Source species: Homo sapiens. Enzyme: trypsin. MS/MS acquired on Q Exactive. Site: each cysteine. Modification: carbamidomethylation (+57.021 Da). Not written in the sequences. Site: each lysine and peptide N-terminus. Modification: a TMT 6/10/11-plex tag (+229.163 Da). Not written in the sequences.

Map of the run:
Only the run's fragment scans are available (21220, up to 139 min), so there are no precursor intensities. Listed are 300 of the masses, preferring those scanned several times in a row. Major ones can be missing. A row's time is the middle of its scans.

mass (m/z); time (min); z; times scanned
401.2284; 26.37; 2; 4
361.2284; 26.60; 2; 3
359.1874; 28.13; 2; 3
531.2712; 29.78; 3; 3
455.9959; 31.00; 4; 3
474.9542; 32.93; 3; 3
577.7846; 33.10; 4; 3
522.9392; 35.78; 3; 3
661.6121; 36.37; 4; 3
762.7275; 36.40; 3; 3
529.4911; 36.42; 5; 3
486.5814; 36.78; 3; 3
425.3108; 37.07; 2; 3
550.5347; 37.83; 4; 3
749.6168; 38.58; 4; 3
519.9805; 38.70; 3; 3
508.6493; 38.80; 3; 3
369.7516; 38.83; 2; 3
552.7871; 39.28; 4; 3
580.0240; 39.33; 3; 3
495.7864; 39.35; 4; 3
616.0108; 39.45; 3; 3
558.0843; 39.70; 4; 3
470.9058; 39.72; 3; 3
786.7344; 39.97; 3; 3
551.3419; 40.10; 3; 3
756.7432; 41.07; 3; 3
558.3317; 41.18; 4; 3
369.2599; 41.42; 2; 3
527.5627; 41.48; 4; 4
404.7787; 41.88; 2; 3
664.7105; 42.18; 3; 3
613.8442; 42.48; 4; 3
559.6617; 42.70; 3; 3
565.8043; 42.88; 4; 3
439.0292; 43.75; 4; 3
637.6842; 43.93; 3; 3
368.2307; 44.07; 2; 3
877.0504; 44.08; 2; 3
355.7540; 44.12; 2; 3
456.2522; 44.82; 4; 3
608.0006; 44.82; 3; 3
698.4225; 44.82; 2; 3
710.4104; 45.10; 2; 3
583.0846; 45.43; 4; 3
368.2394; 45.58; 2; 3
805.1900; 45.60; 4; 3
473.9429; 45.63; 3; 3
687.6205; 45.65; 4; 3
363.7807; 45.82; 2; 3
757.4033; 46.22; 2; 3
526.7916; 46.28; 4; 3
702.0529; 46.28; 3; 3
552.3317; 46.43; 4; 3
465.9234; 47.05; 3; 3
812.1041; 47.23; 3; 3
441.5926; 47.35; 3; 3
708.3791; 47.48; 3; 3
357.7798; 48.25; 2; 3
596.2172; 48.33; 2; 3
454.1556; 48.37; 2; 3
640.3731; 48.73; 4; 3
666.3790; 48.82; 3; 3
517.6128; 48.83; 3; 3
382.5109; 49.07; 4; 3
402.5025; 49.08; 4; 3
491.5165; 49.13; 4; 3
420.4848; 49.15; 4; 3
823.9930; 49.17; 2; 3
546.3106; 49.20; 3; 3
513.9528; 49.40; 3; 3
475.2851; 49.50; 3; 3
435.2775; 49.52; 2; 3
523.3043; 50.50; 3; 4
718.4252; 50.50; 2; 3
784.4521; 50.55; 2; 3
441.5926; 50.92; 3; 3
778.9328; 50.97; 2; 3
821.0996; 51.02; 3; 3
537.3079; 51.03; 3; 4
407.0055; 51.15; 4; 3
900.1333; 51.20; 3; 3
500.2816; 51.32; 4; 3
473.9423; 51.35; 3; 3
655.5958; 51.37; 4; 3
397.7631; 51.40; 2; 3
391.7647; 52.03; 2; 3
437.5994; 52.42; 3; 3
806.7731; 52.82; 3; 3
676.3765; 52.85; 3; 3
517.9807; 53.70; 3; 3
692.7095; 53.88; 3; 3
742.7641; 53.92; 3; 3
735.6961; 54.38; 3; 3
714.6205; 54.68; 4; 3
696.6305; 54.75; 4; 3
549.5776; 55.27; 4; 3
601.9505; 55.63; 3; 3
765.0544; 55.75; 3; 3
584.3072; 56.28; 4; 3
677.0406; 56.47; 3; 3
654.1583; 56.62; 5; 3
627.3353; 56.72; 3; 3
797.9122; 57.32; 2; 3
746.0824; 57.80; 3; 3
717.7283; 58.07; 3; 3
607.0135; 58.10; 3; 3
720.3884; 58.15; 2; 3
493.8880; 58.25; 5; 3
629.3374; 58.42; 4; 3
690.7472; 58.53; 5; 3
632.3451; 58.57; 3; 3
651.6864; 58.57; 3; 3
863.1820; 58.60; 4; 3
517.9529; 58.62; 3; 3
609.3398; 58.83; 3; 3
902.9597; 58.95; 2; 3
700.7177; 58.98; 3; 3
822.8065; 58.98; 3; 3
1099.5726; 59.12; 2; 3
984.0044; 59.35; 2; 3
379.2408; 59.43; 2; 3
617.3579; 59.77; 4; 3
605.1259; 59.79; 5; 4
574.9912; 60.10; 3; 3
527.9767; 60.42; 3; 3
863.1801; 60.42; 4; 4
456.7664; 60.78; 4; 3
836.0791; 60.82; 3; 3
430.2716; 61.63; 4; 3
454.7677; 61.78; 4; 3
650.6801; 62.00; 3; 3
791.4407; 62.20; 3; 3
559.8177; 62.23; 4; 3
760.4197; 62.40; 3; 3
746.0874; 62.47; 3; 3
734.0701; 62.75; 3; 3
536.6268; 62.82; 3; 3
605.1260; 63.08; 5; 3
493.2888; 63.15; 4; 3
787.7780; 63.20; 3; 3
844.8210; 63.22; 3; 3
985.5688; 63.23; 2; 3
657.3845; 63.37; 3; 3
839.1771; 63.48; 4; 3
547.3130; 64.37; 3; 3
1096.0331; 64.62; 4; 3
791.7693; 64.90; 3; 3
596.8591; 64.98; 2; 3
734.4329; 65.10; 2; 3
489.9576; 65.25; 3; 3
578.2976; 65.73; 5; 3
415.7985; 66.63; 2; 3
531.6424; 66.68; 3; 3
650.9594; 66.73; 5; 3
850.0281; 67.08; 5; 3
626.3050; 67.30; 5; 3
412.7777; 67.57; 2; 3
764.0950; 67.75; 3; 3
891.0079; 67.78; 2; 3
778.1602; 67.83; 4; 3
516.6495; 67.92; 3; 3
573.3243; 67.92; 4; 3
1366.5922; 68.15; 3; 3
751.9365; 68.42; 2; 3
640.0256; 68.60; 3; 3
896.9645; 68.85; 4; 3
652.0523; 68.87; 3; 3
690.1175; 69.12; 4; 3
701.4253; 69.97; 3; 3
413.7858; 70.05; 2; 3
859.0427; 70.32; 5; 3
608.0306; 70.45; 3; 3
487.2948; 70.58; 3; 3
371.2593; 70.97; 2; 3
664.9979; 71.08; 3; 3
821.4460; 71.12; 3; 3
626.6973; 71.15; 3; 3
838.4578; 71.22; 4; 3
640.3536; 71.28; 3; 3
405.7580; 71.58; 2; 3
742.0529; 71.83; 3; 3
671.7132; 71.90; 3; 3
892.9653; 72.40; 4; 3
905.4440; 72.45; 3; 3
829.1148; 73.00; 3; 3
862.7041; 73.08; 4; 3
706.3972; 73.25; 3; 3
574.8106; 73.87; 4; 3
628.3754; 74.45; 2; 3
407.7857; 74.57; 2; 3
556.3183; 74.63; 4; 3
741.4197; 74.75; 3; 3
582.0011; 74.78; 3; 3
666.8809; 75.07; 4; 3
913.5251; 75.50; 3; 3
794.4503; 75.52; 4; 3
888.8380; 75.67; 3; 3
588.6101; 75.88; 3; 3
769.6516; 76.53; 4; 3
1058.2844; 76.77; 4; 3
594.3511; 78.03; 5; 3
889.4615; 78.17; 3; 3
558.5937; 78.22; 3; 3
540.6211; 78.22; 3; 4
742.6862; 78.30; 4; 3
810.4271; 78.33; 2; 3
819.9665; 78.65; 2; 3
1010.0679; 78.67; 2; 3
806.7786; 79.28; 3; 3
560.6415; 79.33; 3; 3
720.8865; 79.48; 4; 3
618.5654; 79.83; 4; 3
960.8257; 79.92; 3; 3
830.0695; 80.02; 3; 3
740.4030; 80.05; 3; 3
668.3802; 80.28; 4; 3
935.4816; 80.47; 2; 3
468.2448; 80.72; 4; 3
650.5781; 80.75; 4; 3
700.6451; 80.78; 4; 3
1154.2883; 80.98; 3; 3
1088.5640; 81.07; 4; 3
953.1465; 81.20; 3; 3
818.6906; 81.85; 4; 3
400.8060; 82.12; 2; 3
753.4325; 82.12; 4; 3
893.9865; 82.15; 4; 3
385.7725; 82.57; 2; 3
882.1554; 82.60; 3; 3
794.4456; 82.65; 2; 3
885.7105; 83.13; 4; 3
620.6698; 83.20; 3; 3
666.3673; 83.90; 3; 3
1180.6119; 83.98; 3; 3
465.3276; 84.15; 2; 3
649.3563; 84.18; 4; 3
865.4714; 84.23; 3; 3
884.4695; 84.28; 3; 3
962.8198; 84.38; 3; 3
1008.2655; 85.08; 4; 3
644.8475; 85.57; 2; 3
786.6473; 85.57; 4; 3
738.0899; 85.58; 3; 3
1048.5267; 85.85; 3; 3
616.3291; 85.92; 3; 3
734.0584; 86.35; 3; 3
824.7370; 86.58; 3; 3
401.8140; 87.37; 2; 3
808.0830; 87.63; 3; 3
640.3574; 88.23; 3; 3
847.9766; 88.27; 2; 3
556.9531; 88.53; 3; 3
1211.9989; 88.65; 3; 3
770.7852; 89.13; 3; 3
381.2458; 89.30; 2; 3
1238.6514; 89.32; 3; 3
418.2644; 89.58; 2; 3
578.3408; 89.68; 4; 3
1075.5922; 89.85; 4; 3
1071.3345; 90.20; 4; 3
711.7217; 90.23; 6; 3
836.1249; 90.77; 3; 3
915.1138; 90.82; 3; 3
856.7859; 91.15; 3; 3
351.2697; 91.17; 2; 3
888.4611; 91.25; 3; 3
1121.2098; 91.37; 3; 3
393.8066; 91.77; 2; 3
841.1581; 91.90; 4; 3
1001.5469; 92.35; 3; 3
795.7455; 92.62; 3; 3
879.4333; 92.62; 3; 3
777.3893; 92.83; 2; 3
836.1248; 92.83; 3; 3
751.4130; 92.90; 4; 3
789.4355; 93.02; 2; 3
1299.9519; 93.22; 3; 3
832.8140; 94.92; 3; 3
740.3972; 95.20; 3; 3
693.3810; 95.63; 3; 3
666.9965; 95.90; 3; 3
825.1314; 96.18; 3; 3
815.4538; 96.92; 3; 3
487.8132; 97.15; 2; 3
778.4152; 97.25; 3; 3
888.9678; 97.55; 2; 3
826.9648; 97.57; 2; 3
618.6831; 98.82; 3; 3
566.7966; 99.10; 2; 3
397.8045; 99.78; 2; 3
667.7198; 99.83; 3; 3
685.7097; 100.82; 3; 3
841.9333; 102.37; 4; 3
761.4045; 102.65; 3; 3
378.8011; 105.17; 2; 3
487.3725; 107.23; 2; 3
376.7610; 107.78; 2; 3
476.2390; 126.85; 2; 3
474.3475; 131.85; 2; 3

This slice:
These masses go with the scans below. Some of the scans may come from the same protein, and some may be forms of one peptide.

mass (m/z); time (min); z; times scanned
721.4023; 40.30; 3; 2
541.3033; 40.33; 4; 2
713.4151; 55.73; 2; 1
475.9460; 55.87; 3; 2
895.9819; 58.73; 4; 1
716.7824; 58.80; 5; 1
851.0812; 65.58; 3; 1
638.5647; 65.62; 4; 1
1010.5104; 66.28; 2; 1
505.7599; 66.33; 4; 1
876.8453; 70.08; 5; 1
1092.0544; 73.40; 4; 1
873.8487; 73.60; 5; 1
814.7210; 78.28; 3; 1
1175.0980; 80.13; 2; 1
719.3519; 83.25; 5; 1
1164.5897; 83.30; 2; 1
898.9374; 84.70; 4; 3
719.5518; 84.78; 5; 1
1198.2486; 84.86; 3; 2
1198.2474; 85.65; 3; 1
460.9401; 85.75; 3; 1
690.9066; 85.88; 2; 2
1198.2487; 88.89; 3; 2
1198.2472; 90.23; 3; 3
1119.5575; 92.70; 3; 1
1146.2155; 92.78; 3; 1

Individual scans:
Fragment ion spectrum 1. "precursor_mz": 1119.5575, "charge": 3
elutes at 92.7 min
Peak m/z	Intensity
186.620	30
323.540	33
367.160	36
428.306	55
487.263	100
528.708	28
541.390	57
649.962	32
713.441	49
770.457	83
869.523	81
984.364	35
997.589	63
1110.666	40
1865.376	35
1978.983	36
Matched peaks: internal PPGD at 367.160, b2 at 428.306, y5 at 487.263, b3 at 541.390, b5 at 713.441, b6 at 770.457, b7 at 869.523, b8 at 997.589, b9 at 1110.666
Proposed peptides: {"VVLGDGVQLPPGDYSTTPGGTLFSTT(ph)PGGTR": "35%", "VVLGDGVQLPPGDYSTTPGGTLFS(ph)TTPGGTR": "15%", "VVLGDGVQLPPGDY(ph)STTPGGTLFSTTPGGTR": "10%", "VVLGDGVQLPPGDYSTT(ph)PGGTLFSTTPGGTR": "5%", "anything else": "35%"}
Source protein: Eukaryotic translation initiation factor 4E-binding protein 1 (EIF4EBP1, Q13541), if the peptide is right

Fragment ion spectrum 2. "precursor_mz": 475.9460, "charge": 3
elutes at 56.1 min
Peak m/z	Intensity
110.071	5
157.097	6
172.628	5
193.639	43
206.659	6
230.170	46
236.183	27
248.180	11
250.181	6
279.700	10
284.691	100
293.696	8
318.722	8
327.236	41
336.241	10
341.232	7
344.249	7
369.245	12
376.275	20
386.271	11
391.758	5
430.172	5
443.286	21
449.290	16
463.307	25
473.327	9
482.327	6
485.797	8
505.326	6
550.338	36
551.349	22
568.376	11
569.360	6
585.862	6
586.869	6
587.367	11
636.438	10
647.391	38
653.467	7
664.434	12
Matched peaks: b1²⁺ at 193.639, cleaved tag at 230.170, b2²⁺ at 250.181, b3-H3PO4²⁺ at 284.691, b4-H3PO4²⁺ at 341.232, y1 at 376.275, b1 at 386.271, prec-H3PO4³⁺ at 443.286, y2 at 463.307, b2-NH3 at 482.327, y3 at 550.338, b3-H3PO4 at 568.376, y4 at 647.391
Proposed peptides: {"RLS(ph)LPSSK": "99%"}
Source protein: Holliday junction recognition protein (HJURP, Q8NCD3)

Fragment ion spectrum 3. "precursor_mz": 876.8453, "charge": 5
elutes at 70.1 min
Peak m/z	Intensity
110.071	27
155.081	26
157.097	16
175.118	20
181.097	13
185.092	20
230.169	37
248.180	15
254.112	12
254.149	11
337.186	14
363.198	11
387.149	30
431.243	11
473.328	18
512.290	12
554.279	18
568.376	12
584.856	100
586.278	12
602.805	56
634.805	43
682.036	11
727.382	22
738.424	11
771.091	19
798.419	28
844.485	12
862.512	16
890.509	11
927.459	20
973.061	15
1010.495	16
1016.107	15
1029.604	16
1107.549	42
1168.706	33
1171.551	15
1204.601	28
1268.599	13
Matched peaks: imm(H) at 110.071, internal PG at 155.081, internal GV at 157.097, y1 at 175.118, internal SP at 185.092, cleaved tag at 230.169, internal PGV at 254.149, internal PSSD at 387.149, b2 at 431.243, y4 at 512.290, y10-CH4SO²⁺ at 554.279, b7-H3PO4²⁺ at 584.856, y10²⁺ at 586.278, y11-CH4SO²⁺ at 602.805, y11²⁺ at 634.805, y6 at 727.382, y7 at 798.419, y8 at 927.459, b14-H3PO4²⁺ at 973.061, y9-CH4SO at 1010.495, b15-H3PO4²⁺ at 1029.604, y10-CH4SO at 1107.549, b7-H3PO4 at 1168.706, y10 at 1171.551, y11-CH4SO at 1204.601, y11 at 1268.599
Proposed peptides: {"NSPVTKT(ph)PPRDLPTIPGVTSPSSDEPPM(ox)EASQSHLR": "70%", "NSPVT(ph)KTPPRDLPTIPGVTSPSSDEPPM(ox)EASQSHLR": "15%", "anything else": "15%"}
Source protein: Eukaryotic translation initiation factor 4E-binding protein 1 (EIF4EBP1, Q13541), if the peptide is right

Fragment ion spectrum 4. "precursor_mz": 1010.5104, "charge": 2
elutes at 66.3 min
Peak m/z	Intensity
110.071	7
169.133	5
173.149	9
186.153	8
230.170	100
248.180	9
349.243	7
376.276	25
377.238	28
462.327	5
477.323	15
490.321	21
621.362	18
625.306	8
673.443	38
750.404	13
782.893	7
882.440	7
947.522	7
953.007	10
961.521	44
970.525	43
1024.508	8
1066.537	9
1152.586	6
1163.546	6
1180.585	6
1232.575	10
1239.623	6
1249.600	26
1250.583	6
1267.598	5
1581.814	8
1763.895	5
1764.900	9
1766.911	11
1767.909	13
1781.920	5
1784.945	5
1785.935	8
Matched peaks: cleaved tag at 230.170, a1 at 349.243, y1 at 376.276, b1 at 377.238, a2 at 462.327, y2 at 477.323, b2 at 490.321, b3 at 621.362, b8-H3PO4²⁺ at 625.306, y4 at 673.443, b4 at 750.404, prec-H3PO4²⁺ at 961.521, b6 at 1066.537, a7 at 1152.586, b7-NH3 at 1163.546, b7 at 1180.585, b8-H3PO4 at 1249.600
Proposed peptides: {"FLMECRNS(ph)PVTK": "99%"}
Source protein: Eukaryotic translation initiation factor 4E-binding protein 1 (EIF4EBP1, Q13541)

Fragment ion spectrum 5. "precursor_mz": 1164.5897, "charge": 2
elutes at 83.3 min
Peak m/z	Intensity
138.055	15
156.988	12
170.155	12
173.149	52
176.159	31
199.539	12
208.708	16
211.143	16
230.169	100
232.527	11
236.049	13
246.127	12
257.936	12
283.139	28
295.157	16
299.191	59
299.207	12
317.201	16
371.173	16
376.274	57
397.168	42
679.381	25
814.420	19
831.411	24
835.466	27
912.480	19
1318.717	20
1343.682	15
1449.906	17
Matched peaks: cleaved tag at 230.169, internal PGQ at 283.139, internal PLC at 371.173, y1 at 376.274, b1 at 397.168, y4 at 679.381, y6 at 835.466, b7-H3PO4 at 912.480, y10 at 1318.717
Proposed peptides: {"S(ph)PGQMTVPLCIGVSTDK": "85%", "anything else": "15%"}
Source protein: Holliday junction recognition protein (HJURP, Q8NCD3)

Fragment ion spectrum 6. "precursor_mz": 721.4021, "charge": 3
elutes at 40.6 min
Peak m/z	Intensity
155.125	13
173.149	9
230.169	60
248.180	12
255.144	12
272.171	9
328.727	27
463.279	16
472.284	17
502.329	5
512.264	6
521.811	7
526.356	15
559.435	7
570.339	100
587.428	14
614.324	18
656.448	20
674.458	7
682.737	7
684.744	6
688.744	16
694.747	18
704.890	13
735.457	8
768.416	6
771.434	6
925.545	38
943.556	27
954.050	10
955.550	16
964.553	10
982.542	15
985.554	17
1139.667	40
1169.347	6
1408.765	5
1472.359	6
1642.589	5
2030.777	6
Matched peaks: cleaved tag at 230.169, y2-NH3 at 255.144, y2 at 272.171, b2-H3PO4²⁺ at 328.727, b5-H3PO4²⁺ at 463.279, b5²⁺ at 512.264, y8²⁺ at 521.811, internal PAK at 526.356, a1 at 559.435, y9²⁺ at 570.339, b1 at 587.428, y6 at 614.324, b2-H3PO4 at 656.448, prec-H3PO4³⁺ at 688.744, y12²⁺ at 704.890, b5-H3PO4 at 925.545, y9 at 1139.667, y12 at 1408.765
Proposed peptides: {"KS(ph)PGDPAKPASSPR": "90%"}
Source protein: Holliday junction recognition protein (HJURP, Q8NCD3)

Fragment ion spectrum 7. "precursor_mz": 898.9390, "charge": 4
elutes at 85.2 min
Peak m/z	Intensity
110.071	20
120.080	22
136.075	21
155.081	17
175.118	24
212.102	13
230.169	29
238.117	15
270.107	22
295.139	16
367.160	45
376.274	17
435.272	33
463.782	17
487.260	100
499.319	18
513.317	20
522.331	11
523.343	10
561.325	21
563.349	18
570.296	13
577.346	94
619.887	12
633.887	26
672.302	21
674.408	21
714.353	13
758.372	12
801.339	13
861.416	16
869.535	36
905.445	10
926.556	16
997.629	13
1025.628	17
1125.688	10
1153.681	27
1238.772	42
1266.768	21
Matched peaks: imm(F) at 120.080, imm(Y) at 136.075, internal PG at 155.081, y1 at 175.118, internal PGG at 212.102, cleaved tag at 230.169, internal PGD at 270.107, internal PPGD at 367.160, b6²⁺ at 435.272, b7²⁺ at 463.782, y5 at 487.260, b8²⁺ at 513.317, y6-H3PO4 at 570.296, b9²⁺ at 577.346, b10²⁺ at 633.887, y8-H3PO4 at 758.372, b6 at 869.535, y9-H3PO4 at 905.445, b7 at 926.556, a8 at 997.629, b8 at 1025.628, a9 at 1125.688, b9 at 1153.681, a10 at 1238.772, b10 at 1266.768
Proposed peptides: {"RVVLGDGVQLPPGDYSTT(ph)PGGTLFSTT(ph)PGGTR": "35%", "RVVLGDGVQLPPGDYS(ph)TTPGGTLFSTT(ph)PGGTR": "15%", "RVVLGDGVQLPPGDY(ph)STTPGGTLFSTT(ph)PGGTR": "15%", "RVVLGDGVQLPPGDYST(ph)TPGGTLFSTT(ph)PGGTR": "10%", "anything else": "25%"}
Source protein: Eukaryotic translation initiation factor 4E-binding protein 1 (EIF4EBP1, Q13541), if the peptide is right

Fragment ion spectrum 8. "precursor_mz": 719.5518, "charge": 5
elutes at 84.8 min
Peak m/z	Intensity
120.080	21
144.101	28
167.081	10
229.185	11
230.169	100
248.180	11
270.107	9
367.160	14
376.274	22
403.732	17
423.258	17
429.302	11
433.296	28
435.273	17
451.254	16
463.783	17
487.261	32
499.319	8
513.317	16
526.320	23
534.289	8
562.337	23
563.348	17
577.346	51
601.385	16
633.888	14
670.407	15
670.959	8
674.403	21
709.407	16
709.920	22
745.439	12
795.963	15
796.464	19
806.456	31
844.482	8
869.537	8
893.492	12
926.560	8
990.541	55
Matched peaks: none
Proposed peptides: no peptide assigned

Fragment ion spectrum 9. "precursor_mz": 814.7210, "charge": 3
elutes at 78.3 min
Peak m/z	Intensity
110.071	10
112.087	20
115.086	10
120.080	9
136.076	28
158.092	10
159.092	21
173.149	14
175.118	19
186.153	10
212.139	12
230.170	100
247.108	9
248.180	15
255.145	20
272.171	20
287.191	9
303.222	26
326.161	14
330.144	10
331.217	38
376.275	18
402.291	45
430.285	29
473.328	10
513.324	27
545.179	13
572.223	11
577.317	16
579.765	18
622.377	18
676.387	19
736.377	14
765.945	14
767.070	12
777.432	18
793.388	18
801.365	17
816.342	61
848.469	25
Matched peaks: imm(R-NH3) at 112.087, imm(F) at 120.080, imm(Y) at 136.076, y1-NH3 at 158.092, imm(W) at 159.092, y1 at 175.118, cleaved tag at 230.170, internal VM(ox) at 247.108, y2-NH3 at 255.145, y2 at 272.171, a1 at 303.222, b1 at 331.217, a2 at 402.291, b2 at 430.285, b3-CH4SO at 513.324, internal PFGY(ph) at 545.179, y4 at 572.223, b3 at 577.317, y8²⁺ at 579.765, b4-CH4SO at 676.387, b5-CH4SO at 777.432, prec-CH4SO³⁺ at 793.388, y13²⁺ at 801.365, y6 at 816.342, b6-CH4SO at 848.469
Proposed peptides: {"TVM(ox)YTAVGSEWRPFGY(ph)PR": "98%"}
Source protein: Mitochondrial chaperone BCS1 (BCS1L, Q9Y276)

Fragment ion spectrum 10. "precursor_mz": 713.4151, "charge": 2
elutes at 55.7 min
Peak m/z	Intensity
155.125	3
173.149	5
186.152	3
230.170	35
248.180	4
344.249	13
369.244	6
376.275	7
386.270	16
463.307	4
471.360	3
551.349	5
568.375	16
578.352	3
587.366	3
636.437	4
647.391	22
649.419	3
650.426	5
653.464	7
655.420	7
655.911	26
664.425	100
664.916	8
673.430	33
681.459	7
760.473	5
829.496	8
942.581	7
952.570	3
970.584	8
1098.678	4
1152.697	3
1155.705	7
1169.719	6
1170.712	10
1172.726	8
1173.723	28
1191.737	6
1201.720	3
Same neutral mass as scan 2, at another charge and at about the same time. The peaks in common include that scan's b1, y1, y2 and y4.
Matched peaks: cleaved tag at 230.170, y1 at 376.275, b1 at 386.270, y2 at 463.307, a2 at 471.360, b3-H3PO4 at 568.375, y4 at 647.391, prec-H3PO4²⁺ at 664.425, b4-H3PO4 at 681.459, y5 at 760.473, y6-H3PO4 at 829.496, y7-H3PO4 at 942.581, b7-H3PO4 at 952.570
Proposed peptides: {"RLS(ph)LPSSK": "99%"}
Source protein: Holliday junction recognition protein (HJURP, Q8NCD3)

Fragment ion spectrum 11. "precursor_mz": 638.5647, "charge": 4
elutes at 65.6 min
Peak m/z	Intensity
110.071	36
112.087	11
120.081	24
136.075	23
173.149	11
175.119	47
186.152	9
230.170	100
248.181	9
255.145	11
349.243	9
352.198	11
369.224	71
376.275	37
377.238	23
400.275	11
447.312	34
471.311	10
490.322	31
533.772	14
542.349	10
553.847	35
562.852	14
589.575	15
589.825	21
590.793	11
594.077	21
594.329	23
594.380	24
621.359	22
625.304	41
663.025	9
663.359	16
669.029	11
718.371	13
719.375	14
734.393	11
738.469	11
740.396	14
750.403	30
Against scan 4, the neutral mass is about 531.22 Da heavier. Recurring here: scan 4's b1, b2, b3 and b4.
Matched peaks: imm(R-NH3) at 112.087, imm(F) at 120.081, y1 at 175.119, cleaved tag at 230.170, y2-NH3 at 255.145, a1 at 349.243, y3-NH3 at 352.198, y3 at 369.224, b1 at 377.238, b2 at 490.322, b6²⁺ at 533.772, y8-H3PO4²⁺ at 553.847, b7²⁺ at 590.793, b3 at 621.359, b8-H3PO4²⁺ at 625.304, b4 at 750.403
Proposed peptides: {"FLMECRNS(ph)PVTKT(ph)PPR": "80%", "FLMECRNS(ph)PVT(ph)KTPPR": "15%"}
Source protein: Eukaryotic translation initiation factor 4E-binding protein 1 (EIF4EBP1, Q13541)

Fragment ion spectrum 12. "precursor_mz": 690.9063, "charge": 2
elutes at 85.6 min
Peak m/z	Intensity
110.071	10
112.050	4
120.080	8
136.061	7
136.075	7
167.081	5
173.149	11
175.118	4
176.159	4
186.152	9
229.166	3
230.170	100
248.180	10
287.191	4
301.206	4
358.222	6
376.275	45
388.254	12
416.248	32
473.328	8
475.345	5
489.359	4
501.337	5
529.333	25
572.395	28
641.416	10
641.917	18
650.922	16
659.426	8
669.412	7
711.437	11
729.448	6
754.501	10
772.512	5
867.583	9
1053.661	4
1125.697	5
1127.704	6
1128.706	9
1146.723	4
Matched peaks: cleaved tag at 230.170, y1 at 376.275, a1 at 388.254, b1 at 416.248, y2 at 475.345, a2 at 501.337, b2 at 529.333, y3 at 572.395, y4-H3PO4 at 641.416, prec-H3PO4²⁺ at 641.917, b4-H3PO4 at 711.437, y5-H3PO4 at 754.501, y6-H3PO4 at 867.583
Proposed peptides: {"WLIS(ph)PVK": "99%"}
Source protein: Holliday junction recognition protein (HJURP, Q8NCD3)

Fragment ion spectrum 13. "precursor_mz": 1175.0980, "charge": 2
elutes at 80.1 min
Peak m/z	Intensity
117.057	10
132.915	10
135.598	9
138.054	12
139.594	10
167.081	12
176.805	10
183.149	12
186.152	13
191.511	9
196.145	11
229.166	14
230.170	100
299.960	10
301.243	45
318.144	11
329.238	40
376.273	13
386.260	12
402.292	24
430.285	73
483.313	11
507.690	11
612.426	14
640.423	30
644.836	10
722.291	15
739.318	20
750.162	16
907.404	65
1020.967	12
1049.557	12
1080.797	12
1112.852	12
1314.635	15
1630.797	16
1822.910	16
Matched peaks: cleaved tag at 230.170, a1 at 301.243, internal PGY at 318.144, b1 at 329.238, a2 at 402.292, b2 at 430.285, a4 at 612.426, b4 at 640.423, y6-NH3 at 722.291, y6 at 739.318, y8 at 907.404, y13-H3PO4 at 1314.635
Proposed peptides: {"VTPLPSLAS(ph)PAVPAPGYCSR": "65%", "VTPLPS(ph)LASPAVPAPGYCSR": "20%"}
Source protein: Holliday junction recognition protein (HJURP, Q8NCD3)

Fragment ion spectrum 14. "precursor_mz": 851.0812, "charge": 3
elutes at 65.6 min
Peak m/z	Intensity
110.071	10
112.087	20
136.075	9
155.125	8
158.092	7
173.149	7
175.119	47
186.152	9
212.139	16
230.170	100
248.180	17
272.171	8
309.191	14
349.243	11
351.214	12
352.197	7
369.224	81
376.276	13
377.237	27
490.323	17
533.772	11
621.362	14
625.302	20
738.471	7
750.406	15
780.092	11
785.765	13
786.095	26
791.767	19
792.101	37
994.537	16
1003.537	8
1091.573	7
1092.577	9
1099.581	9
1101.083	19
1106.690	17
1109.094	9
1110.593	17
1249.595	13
Against scan 4, this peptide measures about 531.22 Da heavier. The peaks in common include scan 4's b1, b2, b3 and b4.
Matched peaks: imm(R-NH3) at 112.087, y1-NH3 at 158.092, y1 at 175.119, cleaved tag at 230.170, y2 at 272.171, a1 at 349.243, y3-H2O at 351.214, y3-NH3 at 352.197, y3 at 369.224, b1 at 377.237, b2 at 490.323, b6²⁺ at 533.772, b3 at 621.362, b8-H3PO4²⁺ at 625.302, b4 at 750.406, y8-H3PO4 at 1106.690, b8-H3PO4 at 1249.595
Proposed peptides: {"FLMECRNS(ph)PVTKT(ph)PPR": "90%", "FLMECRNS(ph)PVT(ph)KTPPR": "10%"}
Source protein: Eukaryotic translation initiation factor 4E-binding protein 1 (EIF4EBP1, Q13541)

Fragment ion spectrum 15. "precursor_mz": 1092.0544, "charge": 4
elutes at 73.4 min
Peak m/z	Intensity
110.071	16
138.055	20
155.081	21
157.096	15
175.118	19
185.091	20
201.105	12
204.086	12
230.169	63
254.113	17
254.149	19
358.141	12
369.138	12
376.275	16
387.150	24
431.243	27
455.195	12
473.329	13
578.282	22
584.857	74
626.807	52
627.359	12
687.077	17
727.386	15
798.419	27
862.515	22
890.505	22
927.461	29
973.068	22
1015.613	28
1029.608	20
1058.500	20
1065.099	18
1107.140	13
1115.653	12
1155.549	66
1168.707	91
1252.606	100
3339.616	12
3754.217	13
Matched peaks: imm(H) at 110.071, internal PG at 155.081, internal GV at 157.096, y1 at 175.118, internal SP at 185.091, cleaved tag at 230.169, internal PGV at 254.149, internal PME at 358.141, internal PSSD at 387.150, b2 at 431.243, internal EPPM at 455.195, y10²⁺ at 578.282, b7-H3PO4²⁺ at 584.857, y11²⁺ at 626.807, b4 at 627.359, y6 at 727.386, y7 at 798.419, y8 at 927.461, b14-H3PO4²⁺ at 973.068, b15-H3PO4²⁺ at 1029.608, y9 at 1058.500, y10 at 1155.549, b7-H3PO4 at 1168.707, y11 at 1252.606
Proposed peptides: {"NSPVTKT(ph)PPRDLPTIPGVTSPSSDEPPMEASQSHLR at M+1": "75%", "NSPVT(ph)KTPPRDLPTIPGVTSPSSDEPPMEASQSHLR at M+1": "5%", "anything else": "20%"}
Source protein: Eukaryotic translation initiation factor 4E-binding protein 1 (EIF4EBP1, Q13541)

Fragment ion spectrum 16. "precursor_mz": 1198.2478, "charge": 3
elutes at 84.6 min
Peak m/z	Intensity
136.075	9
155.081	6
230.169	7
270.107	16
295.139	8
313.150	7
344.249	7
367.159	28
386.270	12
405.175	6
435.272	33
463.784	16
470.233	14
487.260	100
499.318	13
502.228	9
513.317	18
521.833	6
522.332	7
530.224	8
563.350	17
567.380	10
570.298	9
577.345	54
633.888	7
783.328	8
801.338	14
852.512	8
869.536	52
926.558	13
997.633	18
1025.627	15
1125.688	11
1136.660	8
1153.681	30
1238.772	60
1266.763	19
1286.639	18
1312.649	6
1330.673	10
Matched peaks: imm(Y) at 136.075, internal PG at 155.081, cleaved tag at 230.169, internal PGD at 270.107, internal PGGT at 313.150, internal PPGD at 367.159, b1 at 386.270, b6²⁺ at 435.272, b7²⁺ at 463.784, y5-NH3 at 470.233, y5 at 487.260, b8²⁺ at 513.317, internal PPGDY at 530.224, b3-NH3 at 567.380, y6-H3PO4 at 570.298, b9²⁺ at 577.345, b10²⁺ at 633.888, b6-NH3 at 852.512, b6 at 869.536, b7 at 926.558, a8 at 997.633, b8 at 1025.627, a9 at 1125.688, b9-NH3 at 1136.660, b9 at 1153.681, a10 at 1238.772, b10 at 1266.763, b23-H2O²⁺ at 1286.639, y14-H3PO4 at 1330.673
Proposed peptides: {"RVVLGDGVQLPPGDYSTT(ph)PGGTLFSTT(ph)PGGTR": "35%", "RVVLGDGVQLPPGDYS(ph)TTPGGTLFSTT(ph)PGGTR": "15%", "RVVLGDGVQLPPGDY(ph)STTPGGTLFSTT(ph)PGGTR": "15%", "RVVLGDGVQLPPGDYST(ph)TPGGTLFSTT(ph)PGGTR": "10%", "anything else": "25%"}
Source protein: Eukaryotic translation initiation factor 4E-binding protein 1 (EIF4EBP1, Q13541), if the peptide is right

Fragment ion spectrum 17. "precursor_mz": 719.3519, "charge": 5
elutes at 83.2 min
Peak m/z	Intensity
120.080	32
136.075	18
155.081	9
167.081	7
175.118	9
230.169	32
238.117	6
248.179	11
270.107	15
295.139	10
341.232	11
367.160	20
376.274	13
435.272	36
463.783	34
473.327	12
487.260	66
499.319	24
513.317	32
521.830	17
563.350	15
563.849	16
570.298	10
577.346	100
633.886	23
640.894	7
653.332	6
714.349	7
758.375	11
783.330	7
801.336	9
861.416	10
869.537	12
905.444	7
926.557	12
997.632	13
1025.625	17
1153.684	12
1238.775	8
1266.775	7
Matched peaks: imm(F) at 120.080, imm(Y) at 136.075, internal PG at 155.081, y1 at 175.118, cleaved tag at 230.169, internal PGD at 270.107, internal PPGD at 367.160, b6²⁺ at 435.272, b7²⁺ at 463.783, y5 at 487.260, b8²⁺ at 513.317, y6-H3PO4 at 570.298, b9²⁺ at 577.346, b10²⁺ at 633.886, y8-H3PO4 at 758.375, b6 at 869.537, y9-H3PO4 at 905.444, b7 at 926.557, a8 at 997.632, b8 at 1025.625, b9 at 1153.684, a10 at 1238.775, b10 at 1266.775
Proposed peptides: {"RVVLGDGVQLPPGDYSTT(ph)PGGTLFSTT(ph)PGGTR": "35%", "RVVLGDGVQLPPGDYS(ph)TTPGGTLFSTT(ph)PGGTR": "15%", "RVVLGDGVQLPPGDY(ph)STTPGGTLFSTT(ph)PGGTR": "10%", "RVVLGDGVQLPPGDYST(ph)TPGGTLFSTT(ph)PGGTR": "10%", "anything else": "30%"}
Source protein: Eukaryotic translation initiation factor 4E-binding protein 1 (EIF4EBP1, Q13541), if the peptide is right

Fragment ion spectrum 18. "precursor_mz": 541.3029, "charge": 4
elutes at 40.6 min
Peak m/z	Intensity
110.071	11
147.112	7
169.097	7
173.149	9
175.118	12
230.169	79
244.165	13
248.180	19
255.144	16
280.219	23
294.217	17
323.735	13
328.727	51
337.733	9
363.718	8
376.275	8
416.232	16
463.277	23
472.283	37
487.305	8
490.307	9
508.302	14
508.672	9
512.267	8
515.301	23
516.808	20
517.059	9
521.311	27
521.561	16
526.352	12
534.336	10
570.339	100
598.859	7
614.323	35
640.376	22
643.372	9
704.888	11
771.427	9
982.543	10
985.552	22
The same neutral mass as scan 6, at another charge and at about the same time. Recurring here: that scan's b5²⁺, y6, y9²⁺ and y12²⁺.
Matched peaks: internal PA at 169.097, y1 at 175.118, cleaved tag at 230.169, y2-NH3 at 255.144, b1²⁺ at 294.217, b2-H3PO4²⁺ at 328.727, b5-H3PO4²⁺ at 463.277, b5²⁺ at 512.267, prec-H3PO4⁴⁺ at 516.808, prec-H3PO4⁴⁺ isotope at 517.059, internal PAK at 526.352, y9²⁺ at 570.339, y6 at 614.323, y12²⁺ at 704.888
Proposed peptides: {"KS(ph)PGDPAKPASSPR": "90%"}
Source protein: Holliday junction recognition protein (HJURP, Q8NCD3)

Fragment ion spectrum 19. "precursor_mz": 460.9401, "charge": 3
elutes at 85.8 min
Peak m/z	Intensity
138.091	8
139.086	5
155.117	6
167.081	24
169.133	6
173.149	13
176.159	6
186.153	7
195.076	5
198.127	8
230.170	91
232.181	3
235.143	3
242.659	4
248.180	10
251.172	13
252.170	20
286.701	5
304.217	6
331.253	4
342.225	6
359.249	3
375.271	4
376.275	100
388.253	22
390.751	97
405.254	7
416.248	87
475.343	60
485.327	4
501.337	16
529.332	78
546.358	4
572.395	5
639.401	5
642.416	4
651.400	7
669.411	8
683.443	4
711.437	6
Same neutral mass as scan 12, at another charge and at about the same time. Shared peaks include scan 12's b1, b2, y1, y2 and y3.
Matched peaks: cleaved tag at 230.170, y3²⁺ at 286.701, y1-NH3 at 359.249, y1 at 376.275, a1 at 388.253, b1 at 416.248, y2 at 475.343, a2 at 501.337, b2 at 529.332, y3 at 572.395, b3 at 642.416, b4-H3PO4 at 711.437
Proposed peptides: {"WLIS(ph)PVK": "99%"}
Source protein: Holliday junction recognition protein (HJURP, Q8NCD3)

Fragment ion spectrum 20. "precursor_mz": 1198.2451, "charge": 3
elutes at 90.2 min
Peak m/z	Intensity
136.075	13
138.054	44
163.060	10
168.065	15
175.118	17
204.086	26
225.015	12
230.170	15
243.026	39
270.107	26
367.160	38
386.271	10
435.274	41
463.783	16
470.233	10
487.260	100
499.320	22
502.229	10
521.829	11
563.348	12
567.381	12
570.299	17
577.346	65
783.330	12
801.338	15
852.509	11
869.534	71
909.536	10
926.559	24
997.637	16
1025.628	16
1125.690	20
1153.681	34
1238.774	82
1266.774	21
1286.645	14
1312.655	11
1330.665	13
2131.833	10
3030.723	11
Matched peaks: imm(Y) at 136.075, y1 at 175.118, cleaved tag at 230.170, internal PGD at 270.107, internal PPGD at 367.160, b1 at 386.271, b6²⁺ at 435.274, b7²⁺ at 463.783, y5-NH3 at 470.233, y5 at 487.260, b3-NH3 at 567.381, y6-H3PO4 at 570.299, b9²⁺ at 577.346, b6-NH3 at 852.509, b6 at 869.534, b7-NH3 at 909.536, b7 at 926.559, a8 at 997.637, b8 at 1025.628, a9 at 1125.690, b9 at 1153.681, a10 at 1238.774, b10 at 1266.774, b23-H2O²⁺ at 1286.645, y14-H3PO4 at 1330.665
Proposed peptides: {"RVVLGDGVQLPPGDYSTT(ph)PGGTLFSTT(ph)PGGTR": "35%", "RVVLGDGVQLPPGDYS(ph)TTPGGTLFSTT(ph)PGGTR": "20%", "RVVLGDGVQLPPGDY(ph)STTPGGTLFSTT(ph)PGGTR": "10%", "RVVLGDGVQLPPGDYST(ph)TPGGTLFSTT(ph)PGGTR": "10%", "anything else": "25%"}
Source protein: Eukaryotic translation initiation factor 4E-binding protein 1 (EIF4EBP1, Q13541), if the peptide is right

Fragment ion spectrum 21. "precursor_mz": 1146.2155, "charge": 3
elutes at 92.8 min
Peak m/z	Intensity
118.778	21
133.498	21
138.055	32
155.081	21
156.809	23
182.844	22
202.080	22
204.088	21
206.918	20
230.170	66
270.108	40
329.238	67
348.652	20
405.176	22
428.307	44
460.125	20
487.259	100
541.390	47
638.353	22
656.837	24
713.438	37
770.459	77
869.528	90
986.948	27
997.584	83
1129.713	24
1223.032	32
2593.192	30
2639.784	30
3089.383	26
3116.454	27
Matched peaks: internal PG at 155.081, cleaved tag at 230.170, internal PGD at 270.108, b1 at 329.238, b2 at 428.307, y5 at 487.259, b3 at 541.390, b5 at 713.438, b6 at 770.459, b7 at 869.528, b8 at 997.584
Proposed peptides: {"VVLGDGVQLPPGDYSTT(ph)PGGTLFSTT(ph)PGGTR": "15%", "VVLGDGVQLPPGDYSTTPGGTLFS(ph)TT(ph)PGGTR": "10%", "VVLGDGVQLPPGDYSTTPGGT(ph)LFSTT(ph)PGGTR": "5%", "VVLGDGVQLPPGDY(ph)STTPGGTLFSTT(ph)PGGTR": "5%", "anything else": "65%"}
Source protein: Eukaryotic translation initiation factor 4E-binding protein 1 (EIF4EBP1, Q13541), if the peptide is right

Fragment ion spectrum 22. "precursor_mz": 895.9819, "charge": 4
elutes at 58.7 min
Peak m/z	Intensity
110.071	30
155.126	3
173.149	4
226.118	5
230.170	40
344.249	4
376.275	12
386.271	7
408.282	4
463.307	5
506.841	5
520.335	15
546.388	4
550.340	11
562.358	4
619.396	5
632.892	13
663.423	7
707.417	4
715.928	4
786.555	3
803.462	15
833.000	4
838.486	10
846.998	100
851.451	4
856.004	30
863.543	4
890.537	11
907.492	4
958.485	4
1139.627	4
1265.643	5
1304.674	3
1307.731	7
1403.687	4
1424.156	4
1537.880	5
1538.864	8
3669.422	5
Matched peaks: imm(H) at 110.071, cleaved tag at 230.170, y1 at 376.275, y2 at 463.307, b5²⁺ at 520.335, y3 at 550.340, b7²⁺ at 632.892, y4 at 663.423, b9-H3PO4²⁺ at 715.928, a3 at 786.555, y6 at 907.492, y9 at 1265.643
Proposed peptides: {"LNKPQPQPS(ph)PLLSTHHTQEEDISSK at M+2": "85%", "anything else": "15%"}
Source protein: DNA excision repair protein ERCC-6-like (ERCC6L, Q2NKX8)

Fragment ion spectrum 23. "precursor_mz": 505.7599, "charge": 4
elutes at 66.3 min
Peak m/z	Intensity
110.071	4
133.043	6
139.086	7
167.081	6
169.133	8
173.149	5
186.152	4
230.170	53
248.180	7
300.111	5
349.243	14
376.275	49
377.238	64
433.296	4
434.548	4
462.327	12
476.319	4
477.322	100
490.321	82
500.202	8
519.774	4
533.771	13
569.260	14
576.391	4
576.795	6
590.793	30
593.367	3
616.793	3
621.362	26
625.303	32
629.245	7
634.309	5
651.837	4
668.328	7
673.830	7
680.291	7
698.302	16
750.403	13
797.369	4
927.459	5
The same neutral mass as scan 4, in a different charge state and at about the same time. The peaks in common include scan 4's b1, b2, b3, b4, y1 and y2.
Matched peaks: imm(C(cam)) at 133.043, cleaved tag at 230.170, a1 at 349.243, y1 at 376.275, b1 at 377.238, a2 at 462.327, y2 at 477.322, b2 at 490.321, b6²⁺ at 533.771, y3 at 576.391, b7²⁺ at 590.793, a3 at 593.367, b3 at 621.362, b8-H3PO4²⁺ at 625.303, b9-H3PO4²⁺ at 673.830, b4 at 750.403
Proposed peptides: {"FLMECRNS(ph)PVTK": "99%"}
Source protein: Eukaryotic translation initiation factor 4E-binding protein 1 (EIF4EBP1, Q13541)

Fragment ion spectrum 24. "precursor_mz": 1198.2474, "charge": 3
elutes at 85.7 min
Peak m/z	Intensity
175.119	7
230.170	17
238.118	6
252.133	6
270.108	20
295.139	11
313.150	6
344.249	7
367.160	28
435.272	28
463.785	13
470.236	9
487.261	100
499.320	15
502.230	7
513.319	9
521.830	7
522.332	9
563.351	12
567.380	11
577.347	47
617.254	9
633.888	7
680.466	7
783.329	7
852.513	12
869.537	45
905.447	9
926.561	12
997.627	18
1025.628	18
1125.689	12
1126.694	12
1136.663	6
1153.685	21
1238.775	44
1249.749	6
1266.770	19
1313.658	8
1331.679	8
Matched peaks: y1 at 175.119, cleaved tag at 230.170, internal PPG at 252.133, internal PGD at 270.108, internal PGGT at 313.150, internal PPGD at 367.160, b6²⁺ at 435.272, b7²⁺ at 463.785, y5-NH3 at 470.236, y5 at 487.261, b8²⁺ at 513.319, b3-NH3 at 567.380, b9²⁺ at 577.347, internal PPGDYS at 617.254, b10²⁺ at 633.888, b4-NH3 at 680.466, b6-NH3 at 852.513, b6 at 869.537, y9-H3PO4 at 905.447, b7 at 926.561, a8 at 997.627, b8 at 1025.628, a9 at 1125.689, a9 isotope at 1126.694, b9-NH3 at 1136.663, b9 at 1153.685, a10 at 1238.775, b10-NH3 at 1249.749, b10 at 1266.770
Proposed peptides: {"RVVLGDGVQLPPGDYSTT(ph)PGGTLFSTT(ph)PGGTR": "20%", "RVVLGDGVQLPPGDYS(ph)TTPGGTLFSTT(ph)PGGTR": "15%", "RVVLGDGVQLPPGDY(ph)STTPGGTLFSTT(ph)PGGTR": "10%", "RVVLGDGVQLPPGDYST(ph)TPGGTLFSTT(ph)PGGTR": "10%", "anything else": "45%"}
Source protein: Eukaryotic translation initiation factor 4E-binding protein 1 (EIF4EBP1, Q13541), if the peptide is right

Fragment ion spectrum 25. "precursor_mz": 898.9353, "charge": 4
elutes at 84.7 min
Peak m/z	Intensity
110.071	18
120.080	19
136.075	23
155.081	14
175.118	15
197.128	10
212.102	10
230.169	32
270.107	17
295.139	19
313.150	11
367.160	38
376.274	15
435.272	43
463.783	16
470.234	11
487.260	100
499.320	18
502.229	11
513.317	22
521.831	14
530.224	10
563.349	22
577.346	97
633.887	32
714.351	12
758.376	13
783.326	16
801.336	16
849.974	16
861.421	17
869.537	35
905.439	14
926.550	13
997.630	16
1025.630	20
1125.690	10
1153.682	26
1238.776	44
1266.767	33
Matched peaks: imm(F) at 120.080, imm(Y) at 136.075, internal PG at 155.081, y1 at 175.118, internal PGG at 212.102, cleaved tag at 230.169, internal PGD at 270.107, internal PGGT at 313.150, internal PPGD at 367.160, b6²⁺ at 435.272, b7²⁺ at 463.783, y5-NH3 at 470.234, y5 at 487.260, b8²⁺ at 513.317, internal PPGDY at 530.224, b9²⁺ at 577.346, b10²⁺ at 633.887, y8-H3PO4 at 758.376, b6 at 869.537, y9-H3PO4 at 905.439, b7 at 926.550, a8 at 997.630, b8 at 1025.630, a9 at 1125.690, b9 at 1153.682, a10 at 1238.776, b10 at 1266.767
Proposed peptides: {"RVVLGDGVQLPPGDYSTT(ph)PGGTLFSTT(ph)PGGTR": "25%", "RVVLGDGVQLPPGDYS(ph)TTPGGTLFSTT(ph)PGGTR": "10%", "RVVLGDGVQLPPGDYST(ph)TPGGTLFSTT(ph)PGGTR": "10%", "RVVLGDGVQLPPGDYSTT(ph)PGGTLFS(ph)TTPGGTR": "5%", "anything else": "50%"}
Source protein: Eukaryotic translation initiation factor 4E-binding protein 1 (EIF4EBP1, Q13541), if the peptide is right

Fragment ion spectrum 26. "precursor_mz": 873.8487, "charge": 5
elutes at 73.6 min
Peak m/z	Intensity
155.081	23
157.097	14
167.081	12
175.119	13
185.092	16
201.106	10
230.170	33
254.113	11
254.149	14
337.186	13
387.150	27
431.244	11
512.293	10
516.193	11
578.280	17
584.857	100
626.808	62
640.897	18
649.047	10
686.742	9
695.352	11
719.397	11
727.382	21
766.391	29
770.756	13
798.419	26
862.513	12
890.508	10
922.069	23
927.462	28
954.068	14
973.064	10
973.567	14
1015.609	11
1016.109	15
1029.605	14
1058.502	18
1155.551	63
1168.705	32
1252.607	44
Matched peaks: internal PG at 155.081, internal GV at 157.097, internal SP-H2O at 167.081, y1 at 175.119, internal SP at 185.092, cleaved tag at 230.170, internal PGV at 254.149, internal PSSD at 387.150, b2 at 431.244, y4 at 512.293, internal PSSDE at 516.193, y10²⁺ at 578.280, b7-H3PO4²⁺ at 584.857, y11²⁺ at 626.808, b15³⁺ at 719.397, y6 at 727.382, b17³⁺ at 770.756, y7 at 798.419, y8 at 927.462, b14-H3PO4²⁺ at 973.064, b14-H3PO4²⁺ isotope at 973.567, b15-H3PO4²⁺ at 1029.605, y9 at 1058.502, y10 at 1155.551, b7-H3PO4 at 1168.705, y11 at 1252.607
Proposed peptides: {"NSPVTKT(ph)PPRDLPTIPGVTSPSSDEPPMEASQSHLR at M+1": "70%", "NSPVT(ph)KTPPRDLPTIPGVTSPSSDEPPMEASQSHLR at M+1": "10%", "anything else": "20%"}
Source protein: Eukaryotic translation initiation factor 4E-binding protein 1 (EIF4EBP1, Q13541)

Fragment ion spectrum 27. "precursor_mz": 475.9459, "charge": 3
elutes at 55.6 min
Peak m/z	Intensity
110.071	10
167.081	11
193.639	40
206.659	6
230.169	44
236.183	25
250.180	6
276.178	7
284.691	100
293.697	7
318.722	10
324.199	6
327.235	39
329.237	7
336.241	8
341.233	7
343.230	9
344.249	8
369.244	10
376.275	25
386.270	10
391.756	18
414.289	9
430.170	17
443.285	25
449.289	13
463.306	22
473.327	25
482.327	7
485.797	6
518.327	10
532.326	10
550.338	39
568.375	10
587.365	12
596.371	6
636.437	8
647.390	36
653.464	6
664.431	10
The same neutral mass as scan 10, in a different charge state and at about the same time. Shared peaks include scan 10's b1, y1, y2 and y4.
Matched peaks: b1²⁺ at 193.639, cleaved tag at 230.169, b2²⁺ at 250.180, b3-H3PO4²⁺ at 284.691, y4²⁺ at 324.199, b4-H3PO4²⁺ at 341.233, y1 at 376.275, b1 at 386.270, prec-H3PO4³⁺ at 443.285, y2 at 463.306, b2-NH3 at 482.327, y3-H2O at 532.326, y3 at 550.338, b3-H3PO4 at 568.375, y4 at 647.390
Proposed peptides: {"RLS(ph)LPSSK": "99%"}
Source protein: Holliday junction recognition protein (HJURP, Q8NCD3)

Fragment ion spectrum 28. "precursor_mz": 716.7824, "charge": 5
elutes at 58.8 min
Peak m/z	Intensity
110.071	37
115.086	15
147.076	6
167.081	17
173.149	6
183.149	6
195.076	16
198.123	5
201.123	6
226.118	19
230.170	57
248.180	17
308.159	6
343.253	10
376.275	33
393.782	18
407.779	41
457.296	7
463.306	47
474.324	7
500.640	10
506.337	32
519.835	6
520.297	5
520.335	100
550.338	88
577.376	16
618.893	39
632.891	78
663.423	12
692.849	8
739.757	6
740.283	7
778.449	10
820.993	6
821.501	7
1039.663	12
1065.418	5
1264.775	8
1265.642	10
Matched peaks: imm(H) at 110.071, internal PQ-CO at 198.123, internal LS at 201.123, internal PQ at 226.118, cleaved tag at 230.170, b1 at 343.253, y1 at 376.275, b3²⁺ at 407.779, b2 at 457.296, y2 at 463.306, b5²⁺ at 520.335, y3 at 550.338, b7²⁺ at 632.891, y4 at 663.423, y10-H2O²⁺ at 692.849, y5 at 778.449, b11-H3PO4²⁺ at 820.993, b11-H3PO4²⁺ isotope at 821.501, b5 at 1039.663, b7 at 1264.775, y9 at 1265.642
Proposed peptides: {"LNKPQPQPS(ph)PLLSTHHTQEEDISSK at M+1": "90%"}
Source protein: DNA excision repair protein ERCC-6-like (ERCC6L, Q2NKX8)

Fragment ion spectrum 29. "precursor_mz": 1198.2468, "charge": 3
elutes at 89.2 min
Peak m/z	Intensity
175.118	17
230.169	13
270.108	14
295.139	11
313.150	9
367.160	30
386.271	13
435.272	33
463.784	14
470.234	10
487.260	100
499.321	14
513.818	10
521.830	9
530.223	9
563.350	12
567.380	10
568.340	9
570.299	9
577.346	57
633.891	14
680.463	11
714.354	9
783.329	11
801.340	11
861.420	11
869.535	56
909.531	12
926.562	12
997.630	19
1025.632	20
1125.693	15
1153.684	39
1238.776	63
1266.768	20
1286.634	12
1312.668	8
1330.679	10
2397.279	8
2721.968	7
Matched peaks: y1 at 175.118, cleaved tag at 230.169, internal PGD at 270.108, internal PGGT at 313.150, internal PPGD at 367.160, b1 at 386.271, b6²⁺ at 435.272, b7²⁺ at 463.784, y5-NH3 at 470.234, y5 at 487.260, internal PPGDY at 530.223, b3-NH3 at 567.380, b9-H2O²⁺ at 568.340, y6-H3PO4 at 570.299, b9²⁺ at 577.346, b10²⁺ at 633.891, b4-NH3 at 680.463, b6 at 869.535, b7-NH3 at 909.531, b7 at 926.562, a8 at 997.630, b8 at 1025.632, a9 at 1125.693, b9 at 1153.684, a10 at 1238.776, b10 at 1266.768, y14-H3PO4 at 1330.679
Proposed peptides: {"RVVLGDGVQLPPGDYSTT(ph)PGGTLFSTT(ph)PGGTR": "35%", "RVVLGDGVQLPPGDYS(ph)TTPGGTLFSTT(ph)PGGTR": "15%", "RVVLGDGVQLPPGDY(ph)STTPGGTLFSTT(ph)PGGTR": "15%", "RVVLGDGVQLPPGDYST(ph)TPGGTLFSTT(ph)PGGTR": "10%", "anything else": "25%"}
Source protein: Eukaryotic translation initiation factor 4E-binding protein 1 (EIF4EBP1, Q13541), if the peptide is right

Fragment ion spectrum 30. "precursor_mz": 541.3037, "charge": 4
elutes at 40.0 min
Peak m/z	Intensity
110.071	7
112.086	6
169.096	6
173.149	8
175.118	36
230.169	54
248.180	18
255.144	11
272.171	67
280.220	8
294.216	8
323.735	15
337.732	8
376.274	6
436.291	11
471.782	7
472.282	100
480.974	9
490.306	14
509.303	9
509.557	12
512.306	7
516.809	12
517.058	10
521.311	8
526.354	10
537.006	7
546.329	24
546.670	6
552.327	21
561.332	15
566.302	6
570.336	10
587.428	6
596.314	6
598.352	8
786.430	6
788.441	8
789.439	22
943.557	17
Matched peaks: imm(R-NH3) at 112.086, internal PA at 169.096, y1 at 175.118, cleaved tag at 230.169, y2-NH3 at 255.144, y2 at 272.171, b1²⁺ at 294.216, b2²⁺ at 337.732, b5²⁺ at 472.282, b8³⁺ at 490.306, prec-H3PO4⁴⁺ at 516.809, prec-H3PO4⁴⁺ isotope at 517.058, internal PAK at 526.354, y9-H3PO4²⁺ at 561.332, b1 at 587.428, y6-H3PO4 at 596.314, b5 at 943.557
Proposed peptides: {"KSPGDPAKPASS(ph)PR": "90%", "KSPGDPAKPAS(ph)SPR": "10%"}
Source protein: Holliday junction recognition protein (HJURP, Q8NCD3)

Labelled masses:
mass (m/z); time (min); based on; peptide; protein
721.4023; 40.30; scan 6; KS(ph)PGDPAKPASSPR; HJURP
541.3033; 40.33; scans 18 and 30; KS(ph)PGDPAKPASSPR; HJURP
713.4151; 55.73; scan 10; RLS(ph)LPSSK; HJURP
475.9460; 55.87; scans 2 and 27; RLS(ph)LPSSK; HJURP
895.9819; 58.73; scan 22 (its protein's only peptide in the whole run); LNKPQPQPS(ph)PLLSTHHTQEEDISSK at M+2; ERCC6L (rests on one peptide)
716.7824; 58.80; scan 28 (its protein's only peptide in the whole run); LNKPQPQPS(ph)PLLSTHHTQEEDISSK at M+1; ERCC6L (rests on one peptide)
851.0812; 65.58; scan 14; FLMECRNS(ph)PVTKT(ph)PPR (site uncertain); EIF4EBP1
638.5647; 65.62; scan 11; FLMECRNS(ph)PVTKT(ph)PPR (site uncertain); EIF4EBP1
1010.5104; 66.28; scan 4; FLMECRNS(ph)PVTK; EIF4EBP1
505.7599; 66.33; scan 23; FLMECRNS(ph)PVTK; EIF4EBP1
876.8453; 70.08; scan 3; NSPVTKT(ph)PPRDLPTIPGVTSPSSDEPPM(ox)EASQSHLR (uncertain); EIF4EBP1, if the peptide is right
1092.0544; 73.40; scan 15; NSPVTKT(ph)PPRDLPTIPGVTSPSSDEPPMEASQSHLR at M+1 (site uncertain); EIF4EBP1
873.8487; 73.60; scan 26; NSPVTKT(ph)PPRDLPTIPGVTSPSSDEPPMEASQSHLR at M+1 (site uncertain); EIF4EBP1
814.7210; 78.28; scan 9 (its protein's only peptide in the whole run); TVM(ox)YTAVGSEWRPFGY(ph)PR; BCS1L (rests on one peptide)
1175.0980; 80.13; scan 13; VTPLPSLAS(ph)PAVPAPGYCSR (site uncertain); HJURP
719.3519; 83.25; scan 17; RVVLGDGVQLPPGDYSTT(ph)PGGTLFSTT(ph)PGGTR (only a guess); EIF4EBP1, if the peptide is right
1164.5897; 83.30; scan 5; S(ph)PGQMTVPLCIGVSTDK; HJURP
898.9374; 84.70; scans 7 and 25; RVVLGDGVQLPPGDYSTT(ph)PGGTLFSTT(ph)PGGTR (only a guess); EIF4EBP1, if the peptide is right
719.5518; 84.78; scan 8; unknown; -
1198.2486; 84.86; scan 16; RVVLGDGVQLPPGDYSTT(ph)PGGTLFSTT(ph)PGGTR (only a guess); EIF4EBP1, if the peptide is right
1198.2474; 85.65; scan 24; RVVLGDGVQLPPGDYSTT(ph)PGGTLFSTT(ph)PGGTR (only a guess); EIF4EBP1, if the peptide is right
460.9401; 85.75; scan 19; WLIS(ph)PVK; HJURP
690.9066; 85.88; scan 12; WLIS(ph)PVK; HJURP
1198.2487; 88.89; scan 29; RVVLGDGVQLPPGDYSTT(ph)PGGTLFSTT(ph)PGGTR (only a guess); EIF4EBP1, if the peptide is right
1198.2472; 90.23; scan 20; RVVLGDGVQLPPGDYSTT(ph)PGGTLFSTT(ph)PGGTR (only a guess); EIF4EBP1, if the peptide is right
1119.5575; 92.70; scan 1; VVLGDGVQLPPGDYSTTPGGTLFSTT(ph)PGGTR (only a guess); EIF4EBP1, if the peptide is right
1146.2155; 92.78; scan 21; VVLGDGVQLPPGDYSTT(ph)PGGTLFSTT(ph)PGGTR (only a guess); EIF4EBP1, if the peptide is right

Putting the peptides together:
- Scans 2, 5, 6, 10, 12, 13, 18, 19, 27 and 30: 5 peptides of Holliday junction recognition protein (HJURP, Q8NCD3). These scans cover residues 177-196, 200-213, 409-415, 484-491 and 595-611 of its 748 residues.
- Scans 4, 11, 14, 15, 23 and 26: 3 peptides of Eukaryotic translation initiation factor 4E-binding protein 1 (EIF4EBP1, Q13541). These scans cover residues 58-99 of its 118 residues. Scans 1, 3, 7, 16, 17, 20, 21, 24, 25 and 29 may belong here too.